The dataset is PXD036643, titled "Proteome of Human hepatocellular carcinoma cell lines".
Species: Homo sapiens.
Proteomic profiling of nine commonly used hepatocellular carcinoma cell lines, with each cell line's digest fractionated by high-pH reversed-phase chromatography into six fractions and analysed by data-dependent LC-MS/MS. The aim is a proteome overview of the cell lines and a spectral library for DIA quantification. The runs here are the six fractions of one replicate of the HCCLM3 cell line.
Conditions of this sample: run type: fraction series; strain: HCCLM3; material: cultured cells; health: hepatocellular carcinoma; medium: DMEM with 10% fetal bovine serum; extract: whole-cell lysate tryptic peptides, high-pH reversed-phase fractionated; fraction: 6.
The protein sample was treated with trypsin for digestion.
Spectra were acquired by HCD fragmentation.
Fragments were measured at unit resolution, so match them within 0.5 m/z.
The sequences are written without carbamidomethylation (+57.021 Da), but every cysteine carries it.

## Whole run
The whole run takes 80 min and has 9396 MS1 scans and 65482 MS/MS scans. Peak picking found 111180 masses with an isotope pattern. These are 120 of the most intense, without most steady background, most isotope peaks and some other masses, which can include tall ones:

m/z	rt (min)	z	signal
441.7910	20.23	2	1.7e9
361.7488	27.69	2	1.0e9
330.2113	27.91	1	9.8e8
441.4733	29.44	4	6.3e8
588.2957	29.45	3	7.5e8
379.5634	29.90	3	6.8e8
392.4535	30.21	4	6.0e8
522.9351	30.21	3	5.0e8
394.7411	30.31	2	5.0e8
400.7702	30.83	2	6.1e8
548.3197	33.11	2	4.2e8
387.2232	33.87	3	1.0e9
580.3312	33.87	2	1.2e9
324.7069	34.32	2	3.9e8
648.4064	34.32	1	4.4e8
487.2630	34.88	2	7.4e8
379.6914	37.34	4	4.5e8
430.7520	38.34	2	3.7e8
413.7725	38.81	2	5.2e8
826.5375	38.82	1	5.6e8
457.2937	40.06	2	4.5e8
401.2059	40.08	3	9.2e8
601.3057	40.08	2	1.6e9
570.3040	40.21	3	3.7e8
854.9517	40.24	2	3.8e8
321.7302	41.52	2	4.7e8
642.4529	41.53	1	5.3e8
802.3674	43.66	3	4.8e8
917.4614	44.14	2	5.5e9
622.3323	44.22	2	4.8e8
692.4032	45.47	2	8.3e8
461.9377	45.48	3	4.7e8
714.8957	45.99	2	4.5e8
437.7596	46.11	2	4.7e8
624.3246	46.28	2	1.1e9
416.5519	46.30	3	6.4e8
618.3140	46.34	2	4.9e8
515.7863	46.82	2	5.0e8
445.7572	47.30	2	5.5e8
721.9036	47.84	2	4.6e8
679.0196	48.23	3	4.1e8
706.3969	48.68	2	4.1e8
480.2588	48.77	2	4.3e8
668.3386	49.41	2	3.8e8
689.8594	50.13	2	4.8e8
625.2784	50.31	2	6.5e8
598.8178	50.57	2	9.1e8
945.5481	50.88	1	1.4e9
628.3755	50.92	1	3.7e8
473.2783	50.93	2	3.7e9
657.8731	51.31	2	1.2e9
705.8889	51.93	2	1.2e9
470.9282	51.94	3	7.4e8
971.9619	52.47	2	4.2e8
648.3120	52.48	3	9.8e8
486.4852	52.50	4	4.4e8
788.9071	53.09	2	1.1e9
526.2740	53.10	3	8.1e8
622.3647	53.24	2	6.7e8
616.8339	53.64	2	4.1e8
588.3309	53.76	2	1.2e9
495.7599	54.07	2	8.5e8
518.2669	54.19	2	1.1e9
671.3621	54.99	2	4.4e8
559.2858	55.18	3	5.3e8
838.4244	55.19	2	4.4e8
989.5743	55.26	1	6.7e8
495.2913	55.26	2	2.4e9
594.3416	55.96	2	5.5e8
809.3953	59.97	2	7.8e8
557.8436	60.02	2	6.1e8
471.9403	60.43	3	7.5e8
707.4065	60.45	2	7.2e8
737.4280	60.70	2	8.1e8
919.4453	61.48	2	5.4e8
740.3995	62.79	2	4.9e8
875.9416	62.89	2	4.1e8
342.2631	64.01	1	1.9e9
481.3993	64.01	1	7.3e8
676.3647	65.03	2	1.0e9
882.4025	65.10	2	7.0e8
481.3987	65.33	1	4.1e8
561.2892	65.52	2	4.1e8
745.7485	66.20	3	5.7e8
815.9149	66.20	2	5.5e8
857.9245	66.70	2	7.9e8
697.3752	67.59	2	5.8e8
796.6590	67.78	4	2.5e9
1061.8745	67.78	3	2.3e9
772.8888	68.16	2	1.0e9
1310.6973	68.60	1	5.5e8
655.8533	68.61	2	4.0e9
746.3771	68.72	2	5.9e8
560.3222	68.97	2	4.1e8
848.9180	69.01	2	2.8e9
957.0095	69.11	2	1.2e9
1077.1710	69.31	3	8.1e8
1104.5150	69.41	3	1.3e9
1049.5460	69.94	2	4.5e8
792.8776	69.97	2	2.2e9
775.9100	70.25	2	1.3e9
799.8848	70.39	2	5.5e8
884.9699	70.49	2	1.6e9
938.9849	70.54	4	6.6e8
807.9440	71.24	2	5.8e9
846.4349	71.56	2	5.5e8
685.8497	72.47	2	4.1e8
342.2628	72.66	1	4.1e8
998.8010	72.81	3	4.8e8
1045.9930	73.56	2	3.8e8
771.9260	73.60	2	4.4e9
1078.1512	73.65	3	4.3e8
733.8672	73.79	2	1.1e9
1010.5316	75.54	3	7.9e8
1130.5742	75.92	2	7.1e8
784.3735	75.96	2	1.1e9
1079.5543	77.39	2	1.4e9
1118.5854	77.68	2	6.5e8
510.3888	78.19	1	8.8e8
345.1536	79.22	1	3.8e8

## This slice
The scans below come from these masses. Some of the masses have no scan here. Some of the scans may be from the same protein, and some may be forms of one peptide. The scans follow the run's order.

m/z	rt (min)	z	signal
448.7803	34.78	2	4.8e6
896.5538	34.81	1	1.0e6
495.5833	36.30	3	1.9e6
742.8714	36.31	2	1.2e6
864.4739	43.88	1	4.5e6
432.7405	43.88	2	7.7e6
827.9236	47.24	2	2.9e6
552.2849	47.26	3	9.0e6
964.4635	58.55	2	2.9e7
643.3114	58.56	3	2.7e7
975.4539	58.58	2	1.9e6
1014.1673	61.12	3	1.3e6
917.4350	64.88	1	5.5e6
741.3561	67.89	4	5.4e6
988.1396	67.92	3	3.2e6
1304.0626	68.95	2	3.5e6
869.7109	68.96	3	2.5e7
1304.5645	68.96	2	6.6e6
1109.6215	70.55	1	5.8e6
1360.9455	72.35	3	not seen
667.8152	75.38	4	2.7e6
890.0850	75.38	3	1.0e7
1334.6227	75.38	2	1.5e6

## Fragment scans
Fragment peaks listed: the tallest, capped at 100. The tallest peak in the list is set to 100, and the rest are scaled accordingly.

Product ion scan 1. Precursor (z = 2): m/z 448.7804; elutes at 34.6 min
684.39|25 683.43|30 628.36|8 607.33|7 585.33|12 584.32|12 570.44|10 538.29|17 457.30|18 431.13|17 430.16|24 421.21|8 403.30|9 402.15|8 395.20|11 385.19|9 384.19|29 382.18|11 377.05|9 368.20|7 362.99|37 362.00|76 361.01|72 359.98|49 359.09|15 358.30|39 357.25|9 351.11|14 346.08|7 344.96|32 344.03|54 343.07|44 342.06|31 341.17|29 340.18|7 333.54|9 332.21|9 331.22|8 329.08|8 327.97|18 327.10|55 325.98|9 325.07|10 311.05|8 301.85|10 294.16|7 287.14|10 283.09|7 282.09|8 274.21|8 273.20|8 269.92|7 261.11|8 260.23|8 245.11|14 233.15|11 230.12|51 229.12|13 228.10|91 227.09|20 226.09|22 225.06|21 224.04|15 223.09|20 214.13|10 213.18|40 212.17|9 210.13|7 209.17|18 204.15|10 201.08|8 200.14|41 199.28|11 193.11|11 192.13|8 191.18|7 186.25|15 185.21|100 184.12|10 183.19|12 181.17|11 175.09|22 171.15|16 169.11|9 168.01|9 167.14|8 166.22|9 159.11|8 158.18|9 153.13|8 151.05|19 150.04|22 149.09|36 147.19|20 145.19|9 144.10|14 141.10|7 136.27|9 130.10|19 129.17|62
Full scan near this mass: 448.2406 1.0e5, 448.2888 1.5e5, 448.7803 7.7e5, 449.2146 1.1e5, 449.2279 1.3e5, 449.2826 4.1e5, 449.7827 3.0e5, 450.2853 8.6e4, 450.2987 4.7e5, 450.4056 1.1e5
What it could be:
  VLNIVKPN (prob. 0.95)
Matched peaks:
| m/z | ion |
|---|---|
| 185.21 | a2 |
| 213.18 | b2 |
| 230.12 | y2 |
| 327.10 | b3 |
| 340.18 | y3-H2O |
| 341.17 | y3-NH3 |
| 358.30 | y3 |
| 457.30 | y4 |
| 570.44 | y5 |
| 684.39 | y6 |

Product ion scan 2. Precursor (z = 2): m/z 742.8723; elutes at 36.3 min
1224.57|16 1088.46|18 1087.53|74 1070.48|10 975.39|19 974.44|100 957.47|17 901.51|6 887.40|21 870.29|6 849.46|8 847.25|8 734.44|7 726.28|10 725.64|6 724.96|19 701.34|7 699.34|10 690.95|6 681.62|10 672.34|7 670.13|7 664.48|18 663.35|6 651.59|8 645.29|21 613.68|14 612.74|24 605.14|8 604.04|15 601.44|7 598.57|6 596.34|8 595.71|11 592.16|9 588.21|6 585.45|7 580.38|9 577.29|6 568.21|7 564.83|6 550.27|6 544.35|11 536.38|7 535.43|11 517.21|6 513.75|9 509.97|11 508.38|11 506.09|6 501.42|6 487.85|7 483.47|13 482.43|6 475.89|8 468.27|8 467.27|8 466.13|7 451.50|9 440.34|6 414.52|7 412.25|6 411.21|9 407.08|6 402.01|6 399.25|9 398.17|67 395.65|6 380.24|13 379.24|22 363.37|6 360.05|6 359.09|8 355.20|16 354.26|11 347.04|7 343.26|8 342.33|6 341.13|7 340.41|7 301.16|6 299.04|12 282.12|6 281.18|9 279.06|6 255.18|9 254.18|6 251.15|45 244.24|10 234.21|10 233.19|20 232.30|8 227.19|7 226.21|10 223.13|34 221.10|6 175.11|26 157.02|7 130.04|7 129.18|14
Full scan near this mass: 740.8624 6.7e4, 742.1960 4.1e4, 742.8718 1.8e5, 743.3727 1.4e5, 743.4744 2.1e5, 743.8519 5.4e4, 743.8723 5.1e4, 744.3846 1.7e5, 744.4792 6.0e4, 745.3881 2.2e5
What it could be:
  FLHLSNQHEFGR (prob. 0.99)
Matched peaks:
| m/z | ion |
|---|---|
| 157.02 | y1-H2O |
| 175.11 | y1 |
| 233.19 | a2 |
| 379.24 | y3 |
| 398.17 | b3 |
| 399.25 | b3 isotope |
| 487.85 | y8++ |
| 508.38 | y4 |
| 544.35 | y9++ |
| 580.38 | b5-H2O |
| 612.74 | y10++ |
| 645.29 | y5 |
| 870.29 | y7-NH3 |
| 887.40 | y7 |
| 974.44 | y8 |
| 975.39 | y8 isotope |
| 1070.48 | y9-NH3 |
| 1087.53 | y9 |
| 1088.46 | y9 isotope |
| 1224.57 | y10 |

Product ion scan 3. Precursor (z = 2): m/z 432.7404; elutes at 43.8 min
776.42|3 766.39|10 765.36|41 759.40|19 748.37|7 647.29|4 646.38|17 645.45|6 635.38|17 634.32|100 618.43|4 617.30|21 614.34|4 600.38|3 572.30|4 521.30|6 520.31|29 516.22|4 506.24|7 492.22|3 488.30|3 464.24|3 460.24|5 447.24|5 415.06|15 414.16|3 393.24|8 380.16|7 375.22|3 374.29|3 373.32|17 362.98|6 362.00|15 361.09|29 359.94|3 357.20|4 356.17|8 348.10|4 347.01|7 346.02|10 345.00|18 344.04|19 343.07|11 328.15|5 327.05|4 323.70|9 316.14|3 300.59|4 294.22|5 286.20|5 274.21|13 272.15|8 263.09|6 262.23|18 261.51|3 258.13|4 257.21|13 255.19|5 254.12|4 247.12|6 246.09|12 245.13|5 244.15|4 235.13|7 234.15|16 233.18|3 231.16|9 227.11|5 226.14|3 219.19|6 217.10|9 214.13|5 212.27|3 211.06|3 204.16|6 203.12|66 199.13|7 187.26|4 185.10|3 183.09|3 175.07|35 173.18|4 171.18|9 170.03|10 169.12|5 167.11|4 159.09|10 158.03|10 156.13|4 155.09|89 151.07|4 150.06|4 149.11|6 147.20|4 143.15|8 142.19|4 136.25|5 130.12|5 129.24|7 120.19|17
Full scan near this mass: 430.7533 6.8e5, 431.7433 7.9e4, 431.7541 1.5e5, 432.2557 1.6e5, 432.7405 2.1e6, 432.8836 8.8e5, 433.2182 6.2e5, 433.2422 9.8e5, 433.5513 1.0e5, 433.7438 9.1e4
What it could be:
  VMNFVVR (prob. 0.99)
Matched peaks:
| m/z | ion |
|---|---|
| 120.19 | imm(F) |
| 158.03 | y1-NH3 |
| 175.07 | y1 |
| 203.12 | a2 |
| 231.16 | b2 |
| 274.21 | y2 |
| 327.05 | b3-H2O |
| 328.15 | b3-NH3 |
| 356.17 | y3-NH3 |
| 373.32 | y3 |
| 374.29 | y3 isotope |
| 492.22 | b4 |
| 520.31 | y4 |
| 521.30 | y4 isotope |
| 617.30 | y5-NH3 |
| 618.43 | y5-NH3 isotope |
| 634.32 | y5 |
| 635.38 | y5 isotope |
| 748.37 | y6-NH3 |
| 765.36 | y6 |
| 766.39 | y6 isotope |

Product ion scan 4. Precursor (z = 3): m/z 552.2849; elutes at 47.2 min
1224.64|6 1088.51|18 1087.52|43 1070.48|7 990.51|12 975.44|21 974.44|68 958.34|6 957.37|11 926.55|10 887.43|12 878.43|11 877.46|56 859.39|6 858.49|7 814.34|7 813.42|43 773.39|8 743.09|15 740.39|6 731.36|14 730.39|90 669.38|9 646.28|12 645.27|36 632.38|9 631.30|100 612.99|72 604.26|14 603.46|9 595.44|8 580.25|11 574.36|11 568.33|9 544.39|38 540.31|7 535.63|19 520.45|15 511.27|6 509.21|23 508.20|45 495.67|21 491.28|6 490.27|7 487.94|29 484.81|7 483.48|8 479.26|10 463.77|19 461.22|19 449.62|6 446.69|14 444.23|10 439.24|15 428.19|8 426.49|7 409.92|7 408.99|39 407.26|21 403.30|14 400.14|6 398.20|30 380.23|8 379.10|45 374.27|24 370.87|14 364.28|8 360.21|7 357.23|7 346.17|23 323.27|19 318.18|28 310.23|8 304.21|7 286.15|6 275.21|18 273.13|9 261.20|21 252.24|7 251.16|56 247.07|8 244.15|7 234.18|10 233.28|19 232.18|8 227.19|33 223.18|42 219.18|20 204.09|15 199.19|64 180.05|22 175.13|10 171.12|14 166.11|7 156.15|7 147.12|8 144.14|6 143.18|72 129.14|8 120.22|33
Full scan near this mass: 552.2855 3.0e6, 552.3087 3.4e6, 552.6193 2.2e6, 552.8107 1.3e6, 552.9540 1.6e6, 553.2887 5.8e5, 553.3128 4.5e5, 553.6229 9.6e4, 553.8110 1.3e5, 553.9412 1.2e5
Relative to scan 2, this peptide measures about 170.10 Da heavier. Recurring here: scan 2's y5, y7, y8, y8++, y9, y9++, y10 and y10++. Shifted by that mass: that scan's b3 to 568.33 (b5 here).
What it could be:
  GIFLHLSNQHEFGR (prob. 0.99)
Matched peaks:
| m/z | ion |
|---|---|
| 120.22 | imm(F) |
| 143.18 | a2 |
| 171.12 | b2 |
| 175.13 | y1 |
| 232.18 | y2 |
| 318.18 | b3 |
| 323.27 | y5++ |
| 379.10 | y3 |
| 380.23 | y3 isotope |
| 408.99 | y10+++ |
| 444.23 | y7++ |
| 446.69 | y11+++ |
| 487.94 | y8++ |
| 490.27 | y4-H2O |
| 495.67 | y12+++ |
| 508.20 | y4 |
| 540.31 | a5 |
| 544.39 | y9++ |
| 568.33 | b5 |
| 574.36 | b10++ |
| 612.99 | y10++ |
| 645.27 | y5 |
| 646.28 | y5 isotope |
| 669.38 | y11++ |
| 743.09 | y12++ |
| 773.39 | y6 |
| 887.43 | y7 |
| 957.37 | y8-NH3 |
| 958.34 | y8-NH3 isotope |
| 974.44 | y8 |
| 975.44 | y8 isotope |
| 1070.48 | y9-NH3 |
| 1087.52 | y9 |
| 1088.51 | y9 isotope |
| 1224.64 | y10 |

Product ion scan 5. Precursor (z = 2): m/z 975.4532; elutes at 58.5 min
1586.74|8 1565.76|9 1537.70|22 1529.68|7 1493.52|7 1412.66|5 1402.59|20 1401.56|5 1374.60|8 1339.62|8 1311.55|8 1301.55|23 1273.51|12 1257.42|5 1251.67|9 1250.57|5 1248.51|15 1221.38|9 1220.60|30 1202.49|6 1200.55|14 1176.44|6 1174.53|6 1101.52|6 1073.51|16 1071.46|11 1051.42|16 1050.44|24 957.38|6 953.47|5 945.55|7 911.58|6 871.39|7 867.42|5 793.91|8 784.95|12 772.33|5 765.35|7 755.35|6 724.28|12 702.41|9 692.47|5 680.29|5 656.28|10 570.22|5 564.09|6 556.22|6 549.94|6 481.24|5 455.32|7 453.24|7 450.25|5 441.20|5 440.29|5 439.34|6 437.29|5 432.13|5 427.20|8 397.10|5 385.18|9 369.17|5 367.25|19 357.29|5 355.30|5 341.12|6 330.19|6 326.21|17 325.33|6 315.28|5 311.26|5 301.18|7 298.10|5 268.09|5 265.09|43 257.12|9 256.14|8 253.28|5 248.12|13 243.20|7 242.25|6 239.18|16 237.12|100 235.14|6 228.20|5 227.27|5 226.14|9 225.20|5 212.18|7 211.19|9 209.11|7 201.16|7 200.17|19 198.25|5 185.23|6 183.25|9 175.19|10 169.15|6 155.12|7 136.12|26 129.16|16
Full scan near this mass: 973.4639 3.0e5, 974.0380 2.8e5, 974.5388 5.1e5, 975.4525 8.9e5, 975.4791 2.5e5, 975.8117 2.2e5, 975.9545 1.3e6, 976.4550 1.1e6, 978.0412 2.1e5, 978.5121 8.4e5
What it could be:
  TYVGPMTESLFPGYHTK with a sodium ion in place of a proton (+21.982 Da) (unlocalised) (prob. 0.90)
Matched peaks:
| m/z | ion |
|---|---|
| 129.16 | y1-H2O |
| 136.12 | imm(Y) |
| 237.12 | a2 |
| 248.12 | y2 |
| 265.09 | b2 |
| 367.25 | y3-H2O |
| 385.18 | y3 |
| 702.41 | y6 |
| 765.35 | y13++ |
| 784.95 | y14-H2O++ |
| 793.91 | y14++ |
| 1101.52 | b10 |
| 1200.55 | y10 |
| 1220.60 | a11 |
| 1248.51 | b11 |
| 1301.55 | y11 |
| 1374.60 | a13 |
| 1402.59 | b13 |
| 1529.68 | y13 |
| 1537.70 | a14 |
| 1565.76 | b14 |
| 1586.74 | y14 |

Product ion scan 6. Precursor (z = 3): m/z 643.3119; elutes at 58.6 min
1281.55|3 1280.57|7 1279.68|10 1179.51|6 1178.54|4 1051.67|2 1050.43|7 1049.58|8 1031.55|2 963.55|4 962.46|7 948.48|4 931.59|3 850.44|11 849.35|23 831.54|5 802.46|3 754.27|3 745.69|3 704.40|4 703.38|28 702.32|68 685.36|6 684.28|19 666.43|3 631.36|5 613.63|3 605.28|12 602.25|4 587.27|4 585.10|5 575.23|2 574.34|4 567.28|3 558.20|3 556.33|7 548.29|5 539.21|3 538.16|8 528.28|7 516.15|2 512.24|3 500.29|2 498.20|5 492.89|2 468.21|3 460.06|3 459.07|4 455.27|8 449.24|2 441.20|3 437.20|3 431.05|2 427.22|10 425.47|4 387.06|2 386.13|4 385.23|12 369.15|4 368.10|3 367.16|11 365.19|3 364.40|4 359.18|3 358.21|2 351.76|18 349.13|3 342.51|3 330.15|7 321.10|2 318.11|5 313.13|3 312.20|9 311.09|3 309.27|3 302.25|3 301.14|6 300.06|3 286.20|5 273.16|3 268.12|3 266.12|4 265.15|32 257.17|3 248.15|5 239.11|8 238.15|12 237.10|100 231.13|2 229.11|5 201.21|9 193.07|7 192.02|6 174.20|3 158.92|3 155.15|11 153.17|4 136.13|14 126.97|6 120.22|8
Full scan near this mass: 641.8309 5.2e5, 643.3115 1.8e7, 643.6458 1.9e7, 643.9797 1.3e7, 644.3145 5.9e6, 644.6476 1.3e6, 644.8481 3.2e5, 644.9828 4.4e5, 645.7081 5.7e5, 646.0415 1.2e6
Compared with scan 5, this peptide measures about 21.98 Da lighter. The peaks in common include scan 5's b2, y2, y3 and y6. Shifted by that mass: that scan's y10 to 1178.54, y11 to 1279.68.
What it could be:
  TYVGPMTESLFPGYHTK (prob. 0.99)
Matched peaks:
| m/z | ion |
|---|---|
| 120.22 | imm(F) |
| 136.13 | imm(Y) |
| 231.13 | y2-NH3 |
| 237.10 | a2 |
| 248.15 | y2 |
| 265.15 | b2 |
| 351.76 | y6++ |
| 367.16 | y3-H2O |
| 368.10 | y3-H2O isotope |
| 385.23 | y3 |
| 386.13 | y3 isotope |
| 427.22 | y11+++ |
| 500.29 | b5-H2O |
| 548.29 | y4 |
| 587.27 | y5-H2O |
| 605.28 | y5 |
| 684.28 | y6-H2O |
| 702.32 | y6 |
| 703.38 | y6 isotope |
| 849.35 | y7 |
| 850.44 | y7 isotope |
| 962.46 | y8 |
| 963.55 | y8 isotope |
| 1049.58 | y9 |
| 1178.54 | y10 |
| 1279.68 | y11 |
| 1280.57 | y11 isotope |

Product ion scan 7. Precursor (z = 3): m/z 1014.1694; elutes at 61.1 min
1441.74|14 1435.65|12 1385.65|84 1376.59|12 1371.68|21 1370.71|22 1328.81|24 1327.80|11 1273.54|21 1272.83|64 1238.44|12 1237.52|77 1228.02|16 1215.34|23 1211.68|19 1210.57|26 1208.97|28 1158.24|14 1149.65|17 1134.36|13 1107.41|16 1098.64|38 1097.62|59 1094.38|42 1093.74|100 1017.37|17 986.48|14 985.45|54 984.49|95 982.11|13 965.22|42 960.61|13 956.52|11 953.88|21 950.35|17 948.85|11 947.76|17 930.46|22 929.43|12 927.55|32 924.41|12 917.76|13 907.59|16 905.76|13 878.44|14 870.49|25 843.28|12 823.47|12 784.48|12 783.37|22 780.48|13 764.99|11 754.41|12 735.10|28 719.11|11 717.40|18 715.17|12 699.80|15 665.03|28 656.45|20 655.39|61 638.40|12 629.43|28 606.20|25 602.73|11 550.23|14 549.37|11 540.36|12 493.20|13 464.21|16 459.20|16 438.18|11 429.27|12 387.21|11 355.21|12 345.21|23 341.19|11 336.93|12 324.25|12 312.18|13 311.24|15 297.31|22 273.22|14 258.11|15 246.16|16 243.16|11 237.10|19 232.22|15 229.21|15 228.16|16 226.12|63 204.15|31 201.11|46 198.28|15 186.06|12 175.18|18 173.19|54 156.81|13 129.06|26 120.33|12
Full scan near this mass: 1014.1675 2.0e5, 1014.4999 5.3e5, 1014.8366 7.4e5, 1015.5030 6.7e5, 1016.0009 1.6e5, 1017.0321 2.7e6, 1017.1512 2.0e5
What it could be:
  SLAPQAGTEPCPPEAAACLLGGSKPVNLGR with a sodium ion in place of a proton (+21.982 Da) (unlocalised) (prob. 0.90)
Matched peaks:
| m/z | ion |
|---|---|
| 173.19 | a2 or y3++ |
| 175.18 | y1 |
| 201.11 | b2 |
| 232.22 | y2 |
| 341.19 | a4 |
| 345.21 | y3 |
| 459.20 | y4 |
| 464.21 | y9++ |
| 549.37 | y11++ |
| 655.39 | y6 |
| 656.45 | y6 isotope |
| 764.99 | b15++ |
| 783.37 | y7 |
| 784.48 | y7 isotope |
| 870.49 | y8 |
| 905.76 | y18++ |
| 927.55 | y9 |
| 984.49 | y10 |
| 985.45 | y10 isotope |
| 1097.62 | y11 |
| 1098.64 | y11 isotope |
| 1158.24 | y22++ |
| 1210.57 | y12 |
| 1211.68 | y12 isotope |
| 1237.52 | y24++ |
| 1272.83 | y25++ |
| 1370.71 | y13 |
| 1371.68 | y13 isotope |
| 1385.65 | y27++ |
| 1441.74 | y14 |

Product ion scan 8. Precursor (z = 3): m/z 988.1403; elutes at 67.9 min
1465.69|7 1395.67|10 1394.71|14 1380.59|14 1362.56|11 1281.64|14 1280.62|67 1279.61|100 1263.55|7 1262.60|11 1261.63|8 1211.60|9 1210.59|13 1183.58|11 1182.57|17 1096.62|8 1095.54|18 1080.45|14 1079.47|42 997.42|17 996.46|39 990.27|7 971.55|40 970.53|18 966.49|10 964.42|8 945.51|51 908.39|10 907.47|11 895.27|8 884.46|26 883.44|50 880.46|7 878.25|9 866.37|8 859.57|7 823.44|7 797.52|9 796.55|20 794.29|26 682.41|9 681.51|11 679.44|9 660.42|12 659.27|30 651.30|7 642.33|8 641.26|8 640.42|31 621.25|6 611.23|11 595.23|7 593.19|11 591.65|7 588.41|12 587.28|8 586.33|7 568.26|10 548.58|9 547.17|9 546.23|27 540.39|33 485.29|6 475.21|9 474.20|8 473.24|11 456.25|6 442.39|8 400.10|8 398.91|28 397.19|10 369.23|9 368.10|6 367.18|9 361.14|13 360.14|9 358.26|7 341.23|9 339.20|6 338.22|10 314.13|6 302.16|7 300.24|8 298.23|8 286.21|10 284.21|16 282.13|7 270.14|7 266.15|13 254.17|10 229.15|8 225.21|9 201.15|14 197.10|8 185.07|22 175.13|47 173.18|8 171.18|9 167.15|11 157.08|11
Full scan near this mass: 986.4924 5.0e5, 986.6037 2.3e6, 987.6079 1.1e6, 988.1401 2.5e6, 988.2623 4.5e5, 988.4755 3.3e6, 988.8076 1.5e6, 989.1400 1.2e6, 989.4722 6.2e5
What it could be:
  IAQNDHDLGDMSTVADPSVISHLFSHR (prob. 0.99)
Matched peaks:
| m/z | ion |
|---|---|
| 167.15 | b2-H2O |
| 175.13 | y1 |
| 185.07 | b2 |
| 398.91 | y6++ |
| 442.39 | y7++ |
| 540.39 | b10++ |
| 546.23 | y4 |
| 547.17 | y4 isotope |
| 640.42 | y11++ |
| 642.33 | y5-NH3 |
| 651.30 | a6 |
| 659.27 | y5 |
| 660.42 | y5 isotope |
| 794.29 | b7 |
| 866.37 | y7-NH3 |
| 883.44 | y7 |
| 884.46 | y7 isotope |
| 907.47 | b8 |
| 964.42 | b9 |
| 996.46 | y8 |
| 997.42 | y8 isotope |
| 1079.47 | b10 |
| 1080.45 | b10 isotope |
| 1095.54 | y9 |
| 1096.62 | y9 isotope |
| 1182.57 | y10 |
| 1183.58 | y10 isotope |
| 1210.59 | b11 |
| 1211.60 | b11 isotope |
| 1261.63 | y11-H2O |
| 1262.60 | y11-NH3 |
| 1263.55 | y11-NH3 isotope |
| 1279.61 | y11 |
| 1280.62 | y11 isotope |
| 1380.59 | y25-H2O++ or b13-H2O |
| 1394.71 | y12 |
| 1395.67 | y12 isotope |
| 1465.69 | y13 |

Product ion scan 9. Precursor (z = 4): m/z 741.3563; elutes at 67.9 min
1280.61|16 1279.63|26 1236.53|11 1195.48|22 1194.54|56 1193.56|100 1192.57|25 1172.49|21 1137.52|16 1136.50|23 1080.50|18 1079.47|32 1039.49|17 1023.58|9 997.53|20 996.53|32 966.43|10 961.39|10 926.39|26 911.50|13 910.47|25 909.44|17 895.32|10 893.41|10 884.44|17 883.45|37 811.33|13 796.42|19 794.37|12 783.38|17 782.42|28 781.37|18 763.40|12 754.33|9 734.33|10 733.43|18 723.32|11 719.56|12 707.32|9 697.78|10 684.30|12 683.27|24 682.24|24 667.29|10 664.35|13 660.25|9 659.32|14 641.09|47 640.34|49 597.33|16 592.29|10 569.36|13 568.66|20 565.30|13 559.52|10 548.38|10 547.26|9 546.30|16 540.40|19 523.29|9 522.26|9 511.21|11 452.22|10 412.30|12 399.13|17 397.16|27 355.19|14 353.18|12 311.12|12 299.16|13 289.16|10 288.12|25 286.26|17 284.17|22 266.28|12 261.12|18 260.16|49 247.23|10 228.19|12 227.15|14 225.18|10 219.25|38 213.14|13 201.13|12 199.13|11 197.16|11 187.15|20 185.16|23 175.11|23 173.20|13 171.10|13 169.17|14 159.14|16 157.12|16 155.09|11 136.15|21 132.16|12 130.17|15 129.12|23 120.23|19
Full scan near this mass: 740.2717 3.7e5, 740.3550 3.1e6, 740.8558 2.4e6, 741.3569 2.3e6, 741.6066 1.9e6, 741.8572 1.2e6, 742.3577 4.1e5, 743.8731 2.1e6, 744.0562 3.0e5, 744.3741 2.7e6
The same neutral mass as scan 8, at another charge and at about the same time. Recurring here: that scan's b10++, y1, y4, y5, y7, y8, y11 and y11++.
What it could be:
  IAQNDHDLGDMSTVADPSVISHLFSHR (prob. 0.99)
Matched peaks:
| m/z | ion |
|---|---|
| 175.11 | y1 |
| 185.16 | b2 |
| 399.13 | y3 |
| 540.40 | b10++ |
| 546.30 | y4 |
| 640.34 | y11++ |
| 659.32 | y5 |
| 733.43 | y13++ |
| 794.37 | b7 |
| 796.42 | y6 |
| 883.45 | y7 |
| 884.44 | y7 isotope |
| 996.53 | y8 |
| 997.53 | y8 isotope |
| 1079.47 | b10 |
| 1080.50 | b10 isotope |
| 1193.56 | b11-NH3 |
| 1194.54 | b11-NH3 isotope |
| 1279.63 | y11 |
| 1280.61 | y11 isotope |

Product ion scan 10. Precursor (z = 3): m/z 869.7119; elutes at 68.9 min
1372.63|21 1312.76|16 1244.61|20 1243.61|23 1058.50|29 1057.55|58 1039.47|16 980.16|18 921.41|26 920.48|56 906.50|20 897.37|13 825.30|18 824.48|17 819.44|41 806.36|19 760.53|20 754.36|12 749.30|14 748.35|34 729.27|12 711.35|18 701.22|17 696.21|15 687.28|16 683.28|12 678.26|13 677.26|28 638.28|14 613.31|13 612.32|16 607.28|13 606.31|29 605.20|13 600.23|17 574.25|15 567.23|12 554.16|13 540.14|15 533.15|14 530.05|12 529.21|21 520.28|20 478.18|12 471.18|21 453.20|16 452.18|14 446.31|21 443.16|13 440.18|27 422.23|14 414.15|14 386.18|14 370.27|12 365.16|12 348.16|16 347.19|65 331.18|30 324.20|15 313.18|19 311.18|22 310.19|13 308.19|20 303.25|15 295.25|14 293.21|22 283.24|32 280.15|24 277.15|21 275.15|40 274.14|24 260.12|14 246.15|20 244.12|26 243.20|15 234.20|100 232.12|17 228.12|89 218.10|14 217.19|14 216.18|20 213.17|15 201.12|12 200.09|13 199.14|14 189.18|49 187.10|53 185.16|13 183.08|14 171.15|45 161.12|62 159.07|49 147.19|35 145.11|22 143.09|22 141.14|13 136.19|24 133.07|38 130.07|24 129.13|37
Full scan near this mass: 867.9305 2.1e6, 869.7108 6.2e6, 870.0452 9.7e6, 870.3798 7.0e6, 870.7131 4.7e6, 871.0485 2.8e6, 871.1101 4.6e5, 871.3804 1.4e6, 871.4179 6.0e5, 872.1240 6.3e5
What it could be:
  TSGEGGCFYEFEWHTAAACVLSK (prob. 0.99)
Matched peaks:
| m/z | ion |
|---|---|
| 129.13 | y1-H2O |
| 136.19 | imm(Y) |
| 147.19 | y1 |
| 159.07 | imm(W) |
| 161.12 | a2 |
| 171.15 | b2-H2O |
| 189.18 | b2 |
| 216.18 | y2-H2O |
| 218.10 | a3 |
| 228.12 | b3-H2O |
| 234.20 | y2 |
| 246.15 | b3 |
| 347.19 | y3 |
| 414.15 | b5-H2O |
| 446.31 | y4 |
| 471.18 | b6-H2O |
| 606.31 | y5 |
| 607.28 | y5 isotope |
| 677.26 | y6 |
| 678.26 | y6 isotope |
| 748.35 | y7 |
| 749.30 | y7 isotope |
| 760.53 | y13++ |
| 819.44 | y8 |
| 906.50 | y15++ |
| 920.48 | y9 |
| 921.41 | y9 isotope |
| 980.16 | y16++ |
| 1057.55 | y10 |
| 1058.50 | y10 isotope |
| 1243.61 | y11 |
| 1244.61 | y11 isotope |
| 1372.63 | y12 |

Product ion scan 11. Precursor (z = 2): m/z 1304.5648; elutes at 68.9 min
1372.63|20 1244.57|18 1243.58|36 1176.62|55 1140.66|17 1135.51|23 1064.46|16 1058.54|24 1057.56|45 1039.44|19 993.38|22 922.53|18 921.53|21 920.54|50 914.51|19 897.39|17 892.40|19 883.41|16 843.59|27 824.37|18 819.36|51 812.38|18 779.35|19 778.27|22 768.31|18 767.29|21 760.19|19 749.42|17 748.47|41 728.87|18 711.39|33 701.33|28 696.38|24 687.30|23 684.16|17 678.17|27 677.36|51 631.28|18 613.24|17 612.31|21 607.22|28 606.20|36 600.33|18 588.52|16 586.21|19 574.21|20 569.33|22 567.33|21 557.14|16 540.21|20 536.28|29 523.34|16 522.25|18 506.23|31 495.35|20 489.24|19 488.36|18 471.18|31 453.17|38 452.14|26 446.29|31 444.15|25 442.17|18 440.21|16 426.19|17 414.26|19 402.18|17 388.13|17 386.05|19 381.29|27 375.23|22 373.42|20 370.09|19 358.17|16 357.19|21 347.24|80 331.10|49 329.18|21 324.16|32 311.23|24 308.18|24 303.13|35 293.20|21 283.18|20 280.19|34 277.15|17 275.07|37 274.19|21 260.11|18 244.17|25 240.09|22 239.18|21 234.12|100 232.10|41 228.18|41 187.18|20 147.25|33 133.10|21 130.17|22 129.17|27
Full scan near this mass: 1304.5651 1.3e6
What it could be:
  TSGEGGCFYEFEWHTAAACVLSK via the M+1 peak (prob. 0.99)
Matched peaks:
| m/z | ion |
|---|---|
| 129.17 | y1-H2O |
| 147.25 | y1 |
| 228.18 | b3-H2O |
| 234.12 | y2 |
| 329.18 | y3-H2O |
| 347.24 | y3 |
| 357.19 | b4-H2O |
| 375.23 | b4 |
| 446.29 | y4 |
| 471.18 | b6-H2O |
| 489.24 | b6 |
| 606.20 | y5 |
| 631.28 | b7-H2O |
| 677.36 | y6 |
| 678.17 | y6 isotope |
| 748.47 | y7 |
| 749.42 | y7 isotope |
| 778.27 | b8-H2O |
| 819.36 | y8 |
| 920.54 | y9 |
| 921.53 | y9 isotope |
| 1057.56 | y10 |
| 1058.54 | y10 isotope |
| 1243.58 | y11 |
| 1244.57 | y11 isotope |
| 1372.63 | y12 |

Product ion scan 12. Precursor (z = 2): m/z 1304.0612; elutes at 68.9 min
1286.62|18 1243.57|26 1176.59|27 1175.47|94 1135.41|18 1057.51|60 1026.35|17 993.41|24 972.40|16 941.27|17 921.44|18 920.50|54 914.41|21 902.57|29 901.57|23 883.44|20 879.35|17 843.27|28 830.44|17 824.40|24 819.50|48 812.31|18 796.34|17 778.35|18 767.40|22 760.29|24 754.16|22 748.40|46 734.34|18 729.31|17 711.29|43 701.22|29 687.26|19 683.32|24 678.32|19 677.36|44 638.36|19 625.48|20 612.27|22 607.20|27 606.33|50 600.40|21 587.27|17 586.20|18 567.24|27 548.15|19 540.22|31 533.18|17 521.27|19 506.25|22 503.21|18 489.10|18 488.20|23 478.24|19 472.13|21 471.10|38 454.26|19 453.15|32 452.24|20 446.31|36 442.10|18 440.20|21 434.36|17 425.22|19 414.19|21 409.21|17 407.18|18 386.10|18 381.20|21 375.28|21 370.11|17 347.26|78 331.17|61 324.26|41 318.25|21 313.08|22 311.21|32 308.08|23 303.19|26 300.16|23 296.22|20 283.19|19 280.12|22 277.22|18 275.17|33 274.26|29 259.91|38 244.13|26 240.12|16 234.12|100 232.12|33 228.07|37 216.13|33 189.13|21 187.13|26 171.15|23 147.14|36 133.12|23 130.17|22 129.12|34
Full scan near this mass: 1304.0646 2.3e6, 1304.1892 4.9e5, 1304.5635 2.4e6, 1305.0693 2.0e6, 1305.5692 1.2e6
Same neutral mass as scan 10, at another charge and at about the same time. The peaks in common include that scan's y4, y5, y6, y7, y8, y9, y10 and y11.
What it could be:
  TSGEGGCFYEFEWHTAAACVLSK (prob. 0.99)
Matched peaks:
| m/z | ion |
|---|---|
| 129.12 | y1-H2O |
| 147.14 | y1 |
| 171.15 | b2-H2O |
| 189.13 | b2 |
| 228.07 | b3-H2O |
| 234.12 | y2 |
| 347.26 | y3 |
| 375.28 | b4 |
| 414.19 | b5-H2O |
| 446.31 | y4 |
| 471.10 | b6-H2O |
| 606.33 | y5 |
| 677.36 | y6 |
| 678.32 | y6 isotope |
| 748.40 | y7 |
| 778.35 | b8-H2O |
| 796.34 | b8 |
| 819.50 | y8 |
| 920.50 | y9 |
| 921.44 | y9 isotope |
| 941.27 | b9-H2O |
| 1057.51 | y10 |
| 1243.57 | y11 |

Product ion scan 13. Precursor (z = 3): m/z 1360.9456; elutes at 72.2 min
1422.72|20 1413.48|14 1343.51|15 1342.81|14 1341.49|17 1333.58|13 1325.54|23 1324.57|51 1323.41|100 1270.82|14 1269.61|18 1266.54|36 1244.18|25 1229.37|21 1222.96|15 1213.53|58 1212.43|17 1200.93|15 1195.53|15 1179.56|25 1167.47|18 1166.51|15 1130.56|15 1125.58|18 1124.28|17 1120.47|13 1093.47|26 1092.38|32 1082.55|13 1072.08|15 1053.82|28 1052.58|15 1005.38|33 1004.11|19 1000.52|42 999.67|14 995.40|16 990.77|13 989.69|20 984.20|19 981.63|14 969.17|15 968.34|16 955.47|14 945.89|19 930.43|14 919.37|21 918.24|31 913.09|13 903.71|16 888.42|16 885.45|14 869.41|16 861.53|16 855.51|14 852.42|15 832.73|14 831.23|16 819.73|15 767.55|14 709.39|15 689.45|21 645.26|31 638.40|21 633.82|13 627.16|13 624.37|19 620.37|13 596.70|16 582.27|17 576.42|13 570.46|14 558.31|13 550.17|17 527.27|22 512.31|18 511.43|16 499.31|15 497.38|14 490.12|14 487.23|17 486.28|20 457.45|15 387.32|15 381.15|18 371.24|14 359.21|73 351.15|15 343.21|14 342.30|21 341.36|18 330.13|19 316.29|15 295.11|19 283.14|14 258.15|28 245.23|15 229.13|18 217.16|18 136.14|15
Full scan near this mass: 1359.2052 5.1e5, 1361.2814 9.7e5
What it could be:
  MYTDIQEPM[Oxidation]LNAAQEQFGGNPFASVGSSSSSGEGTQPSR via the M+2 peak (prob. 0.75)
  MYTDIQEPM[Oxidation]LNAAQEQFGGN[Deamidated]PFASVGSSSSSGEGTQPSR via the M+1 peak (prob. 0.05)
  other (prob. 0.20)
Matched peaks (top candidate):
| m/z | ion |
|---|---|
| 136.14 | imm(Y) |
| 295.11 | b2 |
| 359.21 | y3 |
| 624.37 | b5 |
| 645.26 | y6 |
| 831.23 | y8 |
| 913.09 | y19++ |
| 918.24 | y9 |
| 919.37 | y9 isotope |
| 1005.38 | y10 |
| 1092.38 | y11 |
| 1093.47 | y11 isotope |
| 1125.58 | b9 |
| 1179.56 | y12 |
| 1229.37 | y25++ |
| 1266.54 | y13 |
| 1323.41 | y14 |
| 1324.57 | y14 isotope |
| 1422.72 | y15 |

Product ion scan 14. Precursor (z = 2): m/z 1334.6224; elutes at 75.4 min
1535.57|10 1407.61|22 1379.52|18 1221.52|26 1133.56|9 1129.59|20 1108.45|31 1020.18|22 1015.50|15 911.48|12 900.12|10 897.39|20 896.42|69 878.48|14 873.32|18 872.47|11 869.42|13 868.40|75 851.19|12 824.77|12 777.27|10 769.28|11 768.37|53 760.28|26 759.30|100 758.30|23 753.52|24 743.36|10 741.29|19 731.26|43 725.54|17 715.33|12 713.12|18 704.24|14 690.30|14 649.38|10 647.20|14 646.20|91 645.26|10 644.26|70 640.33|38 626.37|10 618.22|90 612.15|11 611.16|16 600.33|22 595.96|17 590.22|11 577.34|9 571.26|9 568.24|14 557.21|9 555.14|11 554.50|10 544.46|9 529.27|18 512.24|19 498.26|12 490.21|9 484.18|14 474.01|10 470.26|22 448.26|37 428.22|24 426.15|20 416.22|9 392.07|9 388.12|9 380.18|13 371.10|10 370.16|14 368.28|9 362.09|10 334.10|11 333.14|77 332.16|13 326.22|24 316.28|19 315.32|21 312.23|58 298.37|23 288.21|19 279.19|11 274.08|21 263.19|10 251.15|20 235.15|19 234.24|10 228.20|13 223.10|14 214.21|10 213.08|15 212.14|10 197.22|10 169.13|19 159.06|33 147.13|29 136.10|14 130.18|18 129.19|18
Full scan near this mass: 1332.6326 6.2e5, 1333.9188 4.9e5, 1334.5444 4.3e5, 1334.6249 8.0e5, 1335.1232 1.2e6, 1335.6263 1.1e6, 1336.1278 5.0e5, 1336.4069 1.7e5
What it could be:
  YDTEHLHPDLWQIFDNPVDWK (prob. 0.99)
Matched peaks:
| m/z | ion |
|---|---|
| 147.13 | y1 |
| 159.06 | imm(W) |
| 251.15 | a2 |
| 279.19 | b2 |
| 333.14 | y2 |
| 362.09 | b3-H2O |
| 380.18 | b3 |
| 448.26 | y3 |
| 529.27 | y4-H2O |
| 618.22 | a5 |
| 644.26 | y5 |
| 645.26 | y5 isotope |
| 646.20 | b5 |
| 647.20 | b5 isotope |
| 731.26 | a6 |
| 741.29 | b6-H2O or y6-NH3 |
| 758.30 | y6 |
| 759.30 | b6 |
| 760.28 | b6 isotope |
| 768.37 | b12++ |
| 868.40 | a7 |
| 873.32 | y7 |
| 896.42 | b7 |
| 897.39 | b7 isotope |
| 1108.45 | b9 |
| 1133.56 | y9 |
| 1221.52 | b10 |
| 1407.61 | b11 |
| 1535.57 | b12 |

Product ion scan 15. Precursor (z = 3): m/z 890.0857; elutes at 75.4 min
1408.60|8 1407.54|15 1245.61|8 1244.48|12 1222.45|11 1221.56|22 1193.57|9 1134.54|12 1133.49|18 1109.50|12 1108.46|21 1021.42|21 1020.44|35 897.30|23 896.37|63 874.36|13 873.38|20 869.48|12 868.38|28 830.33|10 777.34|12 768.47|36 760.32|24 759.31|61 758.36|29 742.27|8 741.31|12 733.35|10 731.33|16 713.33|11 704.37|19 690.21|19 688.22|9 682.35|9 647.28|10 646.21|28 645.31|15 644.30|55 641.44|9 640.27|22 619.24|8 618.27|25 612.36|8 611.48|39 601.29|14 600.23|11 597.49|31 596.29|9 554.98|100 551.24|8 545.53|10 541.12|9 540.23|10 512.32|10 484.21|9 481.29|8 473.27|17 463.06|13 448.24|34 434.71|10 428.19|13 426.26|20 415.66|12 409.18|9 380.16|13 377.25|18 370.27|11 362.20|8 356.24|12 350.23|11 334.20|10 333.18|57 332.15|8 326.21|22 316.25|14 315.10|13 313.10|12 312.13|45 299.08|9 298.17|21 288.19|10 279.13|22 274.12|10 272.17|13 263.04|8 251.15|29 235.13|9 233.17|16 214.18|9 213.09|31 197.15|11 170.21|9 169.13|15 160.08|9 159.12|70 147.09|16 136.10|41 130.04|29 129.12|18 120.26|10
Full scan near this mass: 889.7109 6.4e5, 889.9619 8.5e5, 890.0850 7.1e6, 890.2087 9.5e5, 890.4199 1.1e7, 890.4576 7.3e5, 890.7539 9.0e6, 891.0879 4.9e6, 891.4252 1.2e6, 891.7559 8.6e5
The same neutral mass as scan 14, at another charge and at about the same time. Recurring here: scan 14's b12++, y1, y2, y3, y5, y6, y7 and y9.
What it could be:
  YDTEHLHPDLWQIFDNPVDWK (prob. 0.99)
Matched peaks:
| m/z | ion |
|---|---|
| 129.12 | y1-H2O |
| 130.04 | y1-NH3 |
| 136.10 | imm(Y) |
| 147.09 | y1 |
| 159.12 | imm(W) |
| 251.15 | a2 |
| 274.12 | y4++ |
| 279.13 | b2 |
| 333.18 | y2 |
| 380.16 | b3 |
| 448.24 | y3 |
| 554.98 | b9++ |
| 611.48 | b10++ |
| 618.27 | a5 |
| 644.30 | y5 |
| 645.31 | y5 isotope |
| 646.21 | b5 |
| 647.28 | b5 isotope |
| 704.37 | b11++ |
| 731.33 | a6 |
| 758.36 | y6 |
| 759.31 | b6 |
| 760.32 | b6 isotope |
| 768.47 | b12++ |
| 868.38 | a7 |
| 873.38 | y7 |
| 874.36 | y7 isotope |
| 896.37 | b7 |
| 897.30 | b7 isotope |
| 1020.44 | y8 |
| 1021.42 | y8 isotope |
| 1108.46 | b9 |
| 1109.50 | b9 isotope |
| 1133.49 | y9 |
| 1134.54 | y9 isotope |
| 1221.56 | b10 |
| 1222.45 | b10 isotope |
| 1407.54 | b11 |
| 1408.60 | b11 isotope |

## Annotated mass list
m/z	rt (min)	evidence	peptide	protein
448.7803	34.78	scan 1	VLNIVKPN	TAMM41
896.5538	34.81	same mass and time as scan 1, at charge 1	VLNIVKPN	TAMM41
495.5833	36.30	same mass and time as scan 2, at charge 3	FLHLSNQHEFGR	PLOD3
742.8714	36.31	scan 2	FLHLSNQHEFGR	PLOD3
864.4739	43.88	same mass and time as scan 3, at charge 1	VMNFVVR	PLOD3
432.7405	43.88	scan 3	VMNFVVR	PLOD3
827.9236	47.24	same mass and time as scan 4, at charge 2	GIFLHLSNQHEFGR	PLOD3
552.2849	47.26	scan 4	GIFLHLSNQHEFGR	PLOD3
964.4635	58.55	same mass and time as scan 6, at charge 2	TYVGPMTESLFPGYHTK	PLOD3
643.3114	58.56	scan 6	TYVGPMTESLFPGYHTK	PLOD3
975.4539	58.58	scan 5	TYVGPMTESLFPGYHTK, carrying a sodium ion in place of a proton (+21.982 Da) at an undetermined site	PLOD3
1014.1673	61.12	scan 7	SLAPQAGTEPCPPEAAACLLGGSKPVNLGR with a sodium ion in place of a proton (+21.982 Da); the site is not settled	IGF2R
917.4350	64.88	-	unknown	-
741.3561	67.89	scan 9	IAQNDHDLGDMSTVADPSVISHLFSHR	ACSS2
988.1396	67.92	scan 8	IAQNDHDLGDMSTVADPSVISHLFSHR	ACSS2
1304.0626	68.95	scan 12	TSGEGGCFYEFEWHTAAACVLSK	IGF2R
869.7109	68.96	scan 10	TSGEGGCFYEFEWHTAAACVLSK	IGF2R
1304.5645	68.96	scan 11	TSGEGGCFYEFEWHTAAACVLSK via the M+1 peak	IGF2R
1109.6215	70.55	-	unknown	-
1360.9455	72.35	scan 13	MYTDIQEPM[Oxidation]LNAAQEQFGGNPFASVGSSSSSGEGTQPSR via the M+2 peak (uncertain)	UBQLN2, if the peptide is right
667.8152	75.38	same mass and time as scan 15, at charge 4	YDTEHLHPDLWQIFDNPVDWK	PLOD3
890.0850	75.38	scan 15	YDTEHLHPDLWQIFDNPVDWK	PLOD3
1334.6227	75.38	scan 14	YDTEHLHPDLWQIFDNPVDWK	PLOD3

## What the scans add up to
- Scans 2, 3, 4, 5, 6, 14 and 15: 5 peptides of Multifunctional procollagen lysine hydroxylase and glycosyltransferase LH3 (PLOD3, O60568). These scans cover residues 501-514, 521-541, 629-645 and 649-655 of its 738 residues.
- Scans 7, 10, 11 and 12: 2 peptides of Cation-independent mannose-6-phosphate receptor (IGF2R, P11717). These scans cover residues 599-621 and 1410-1439 of its 2491 residues.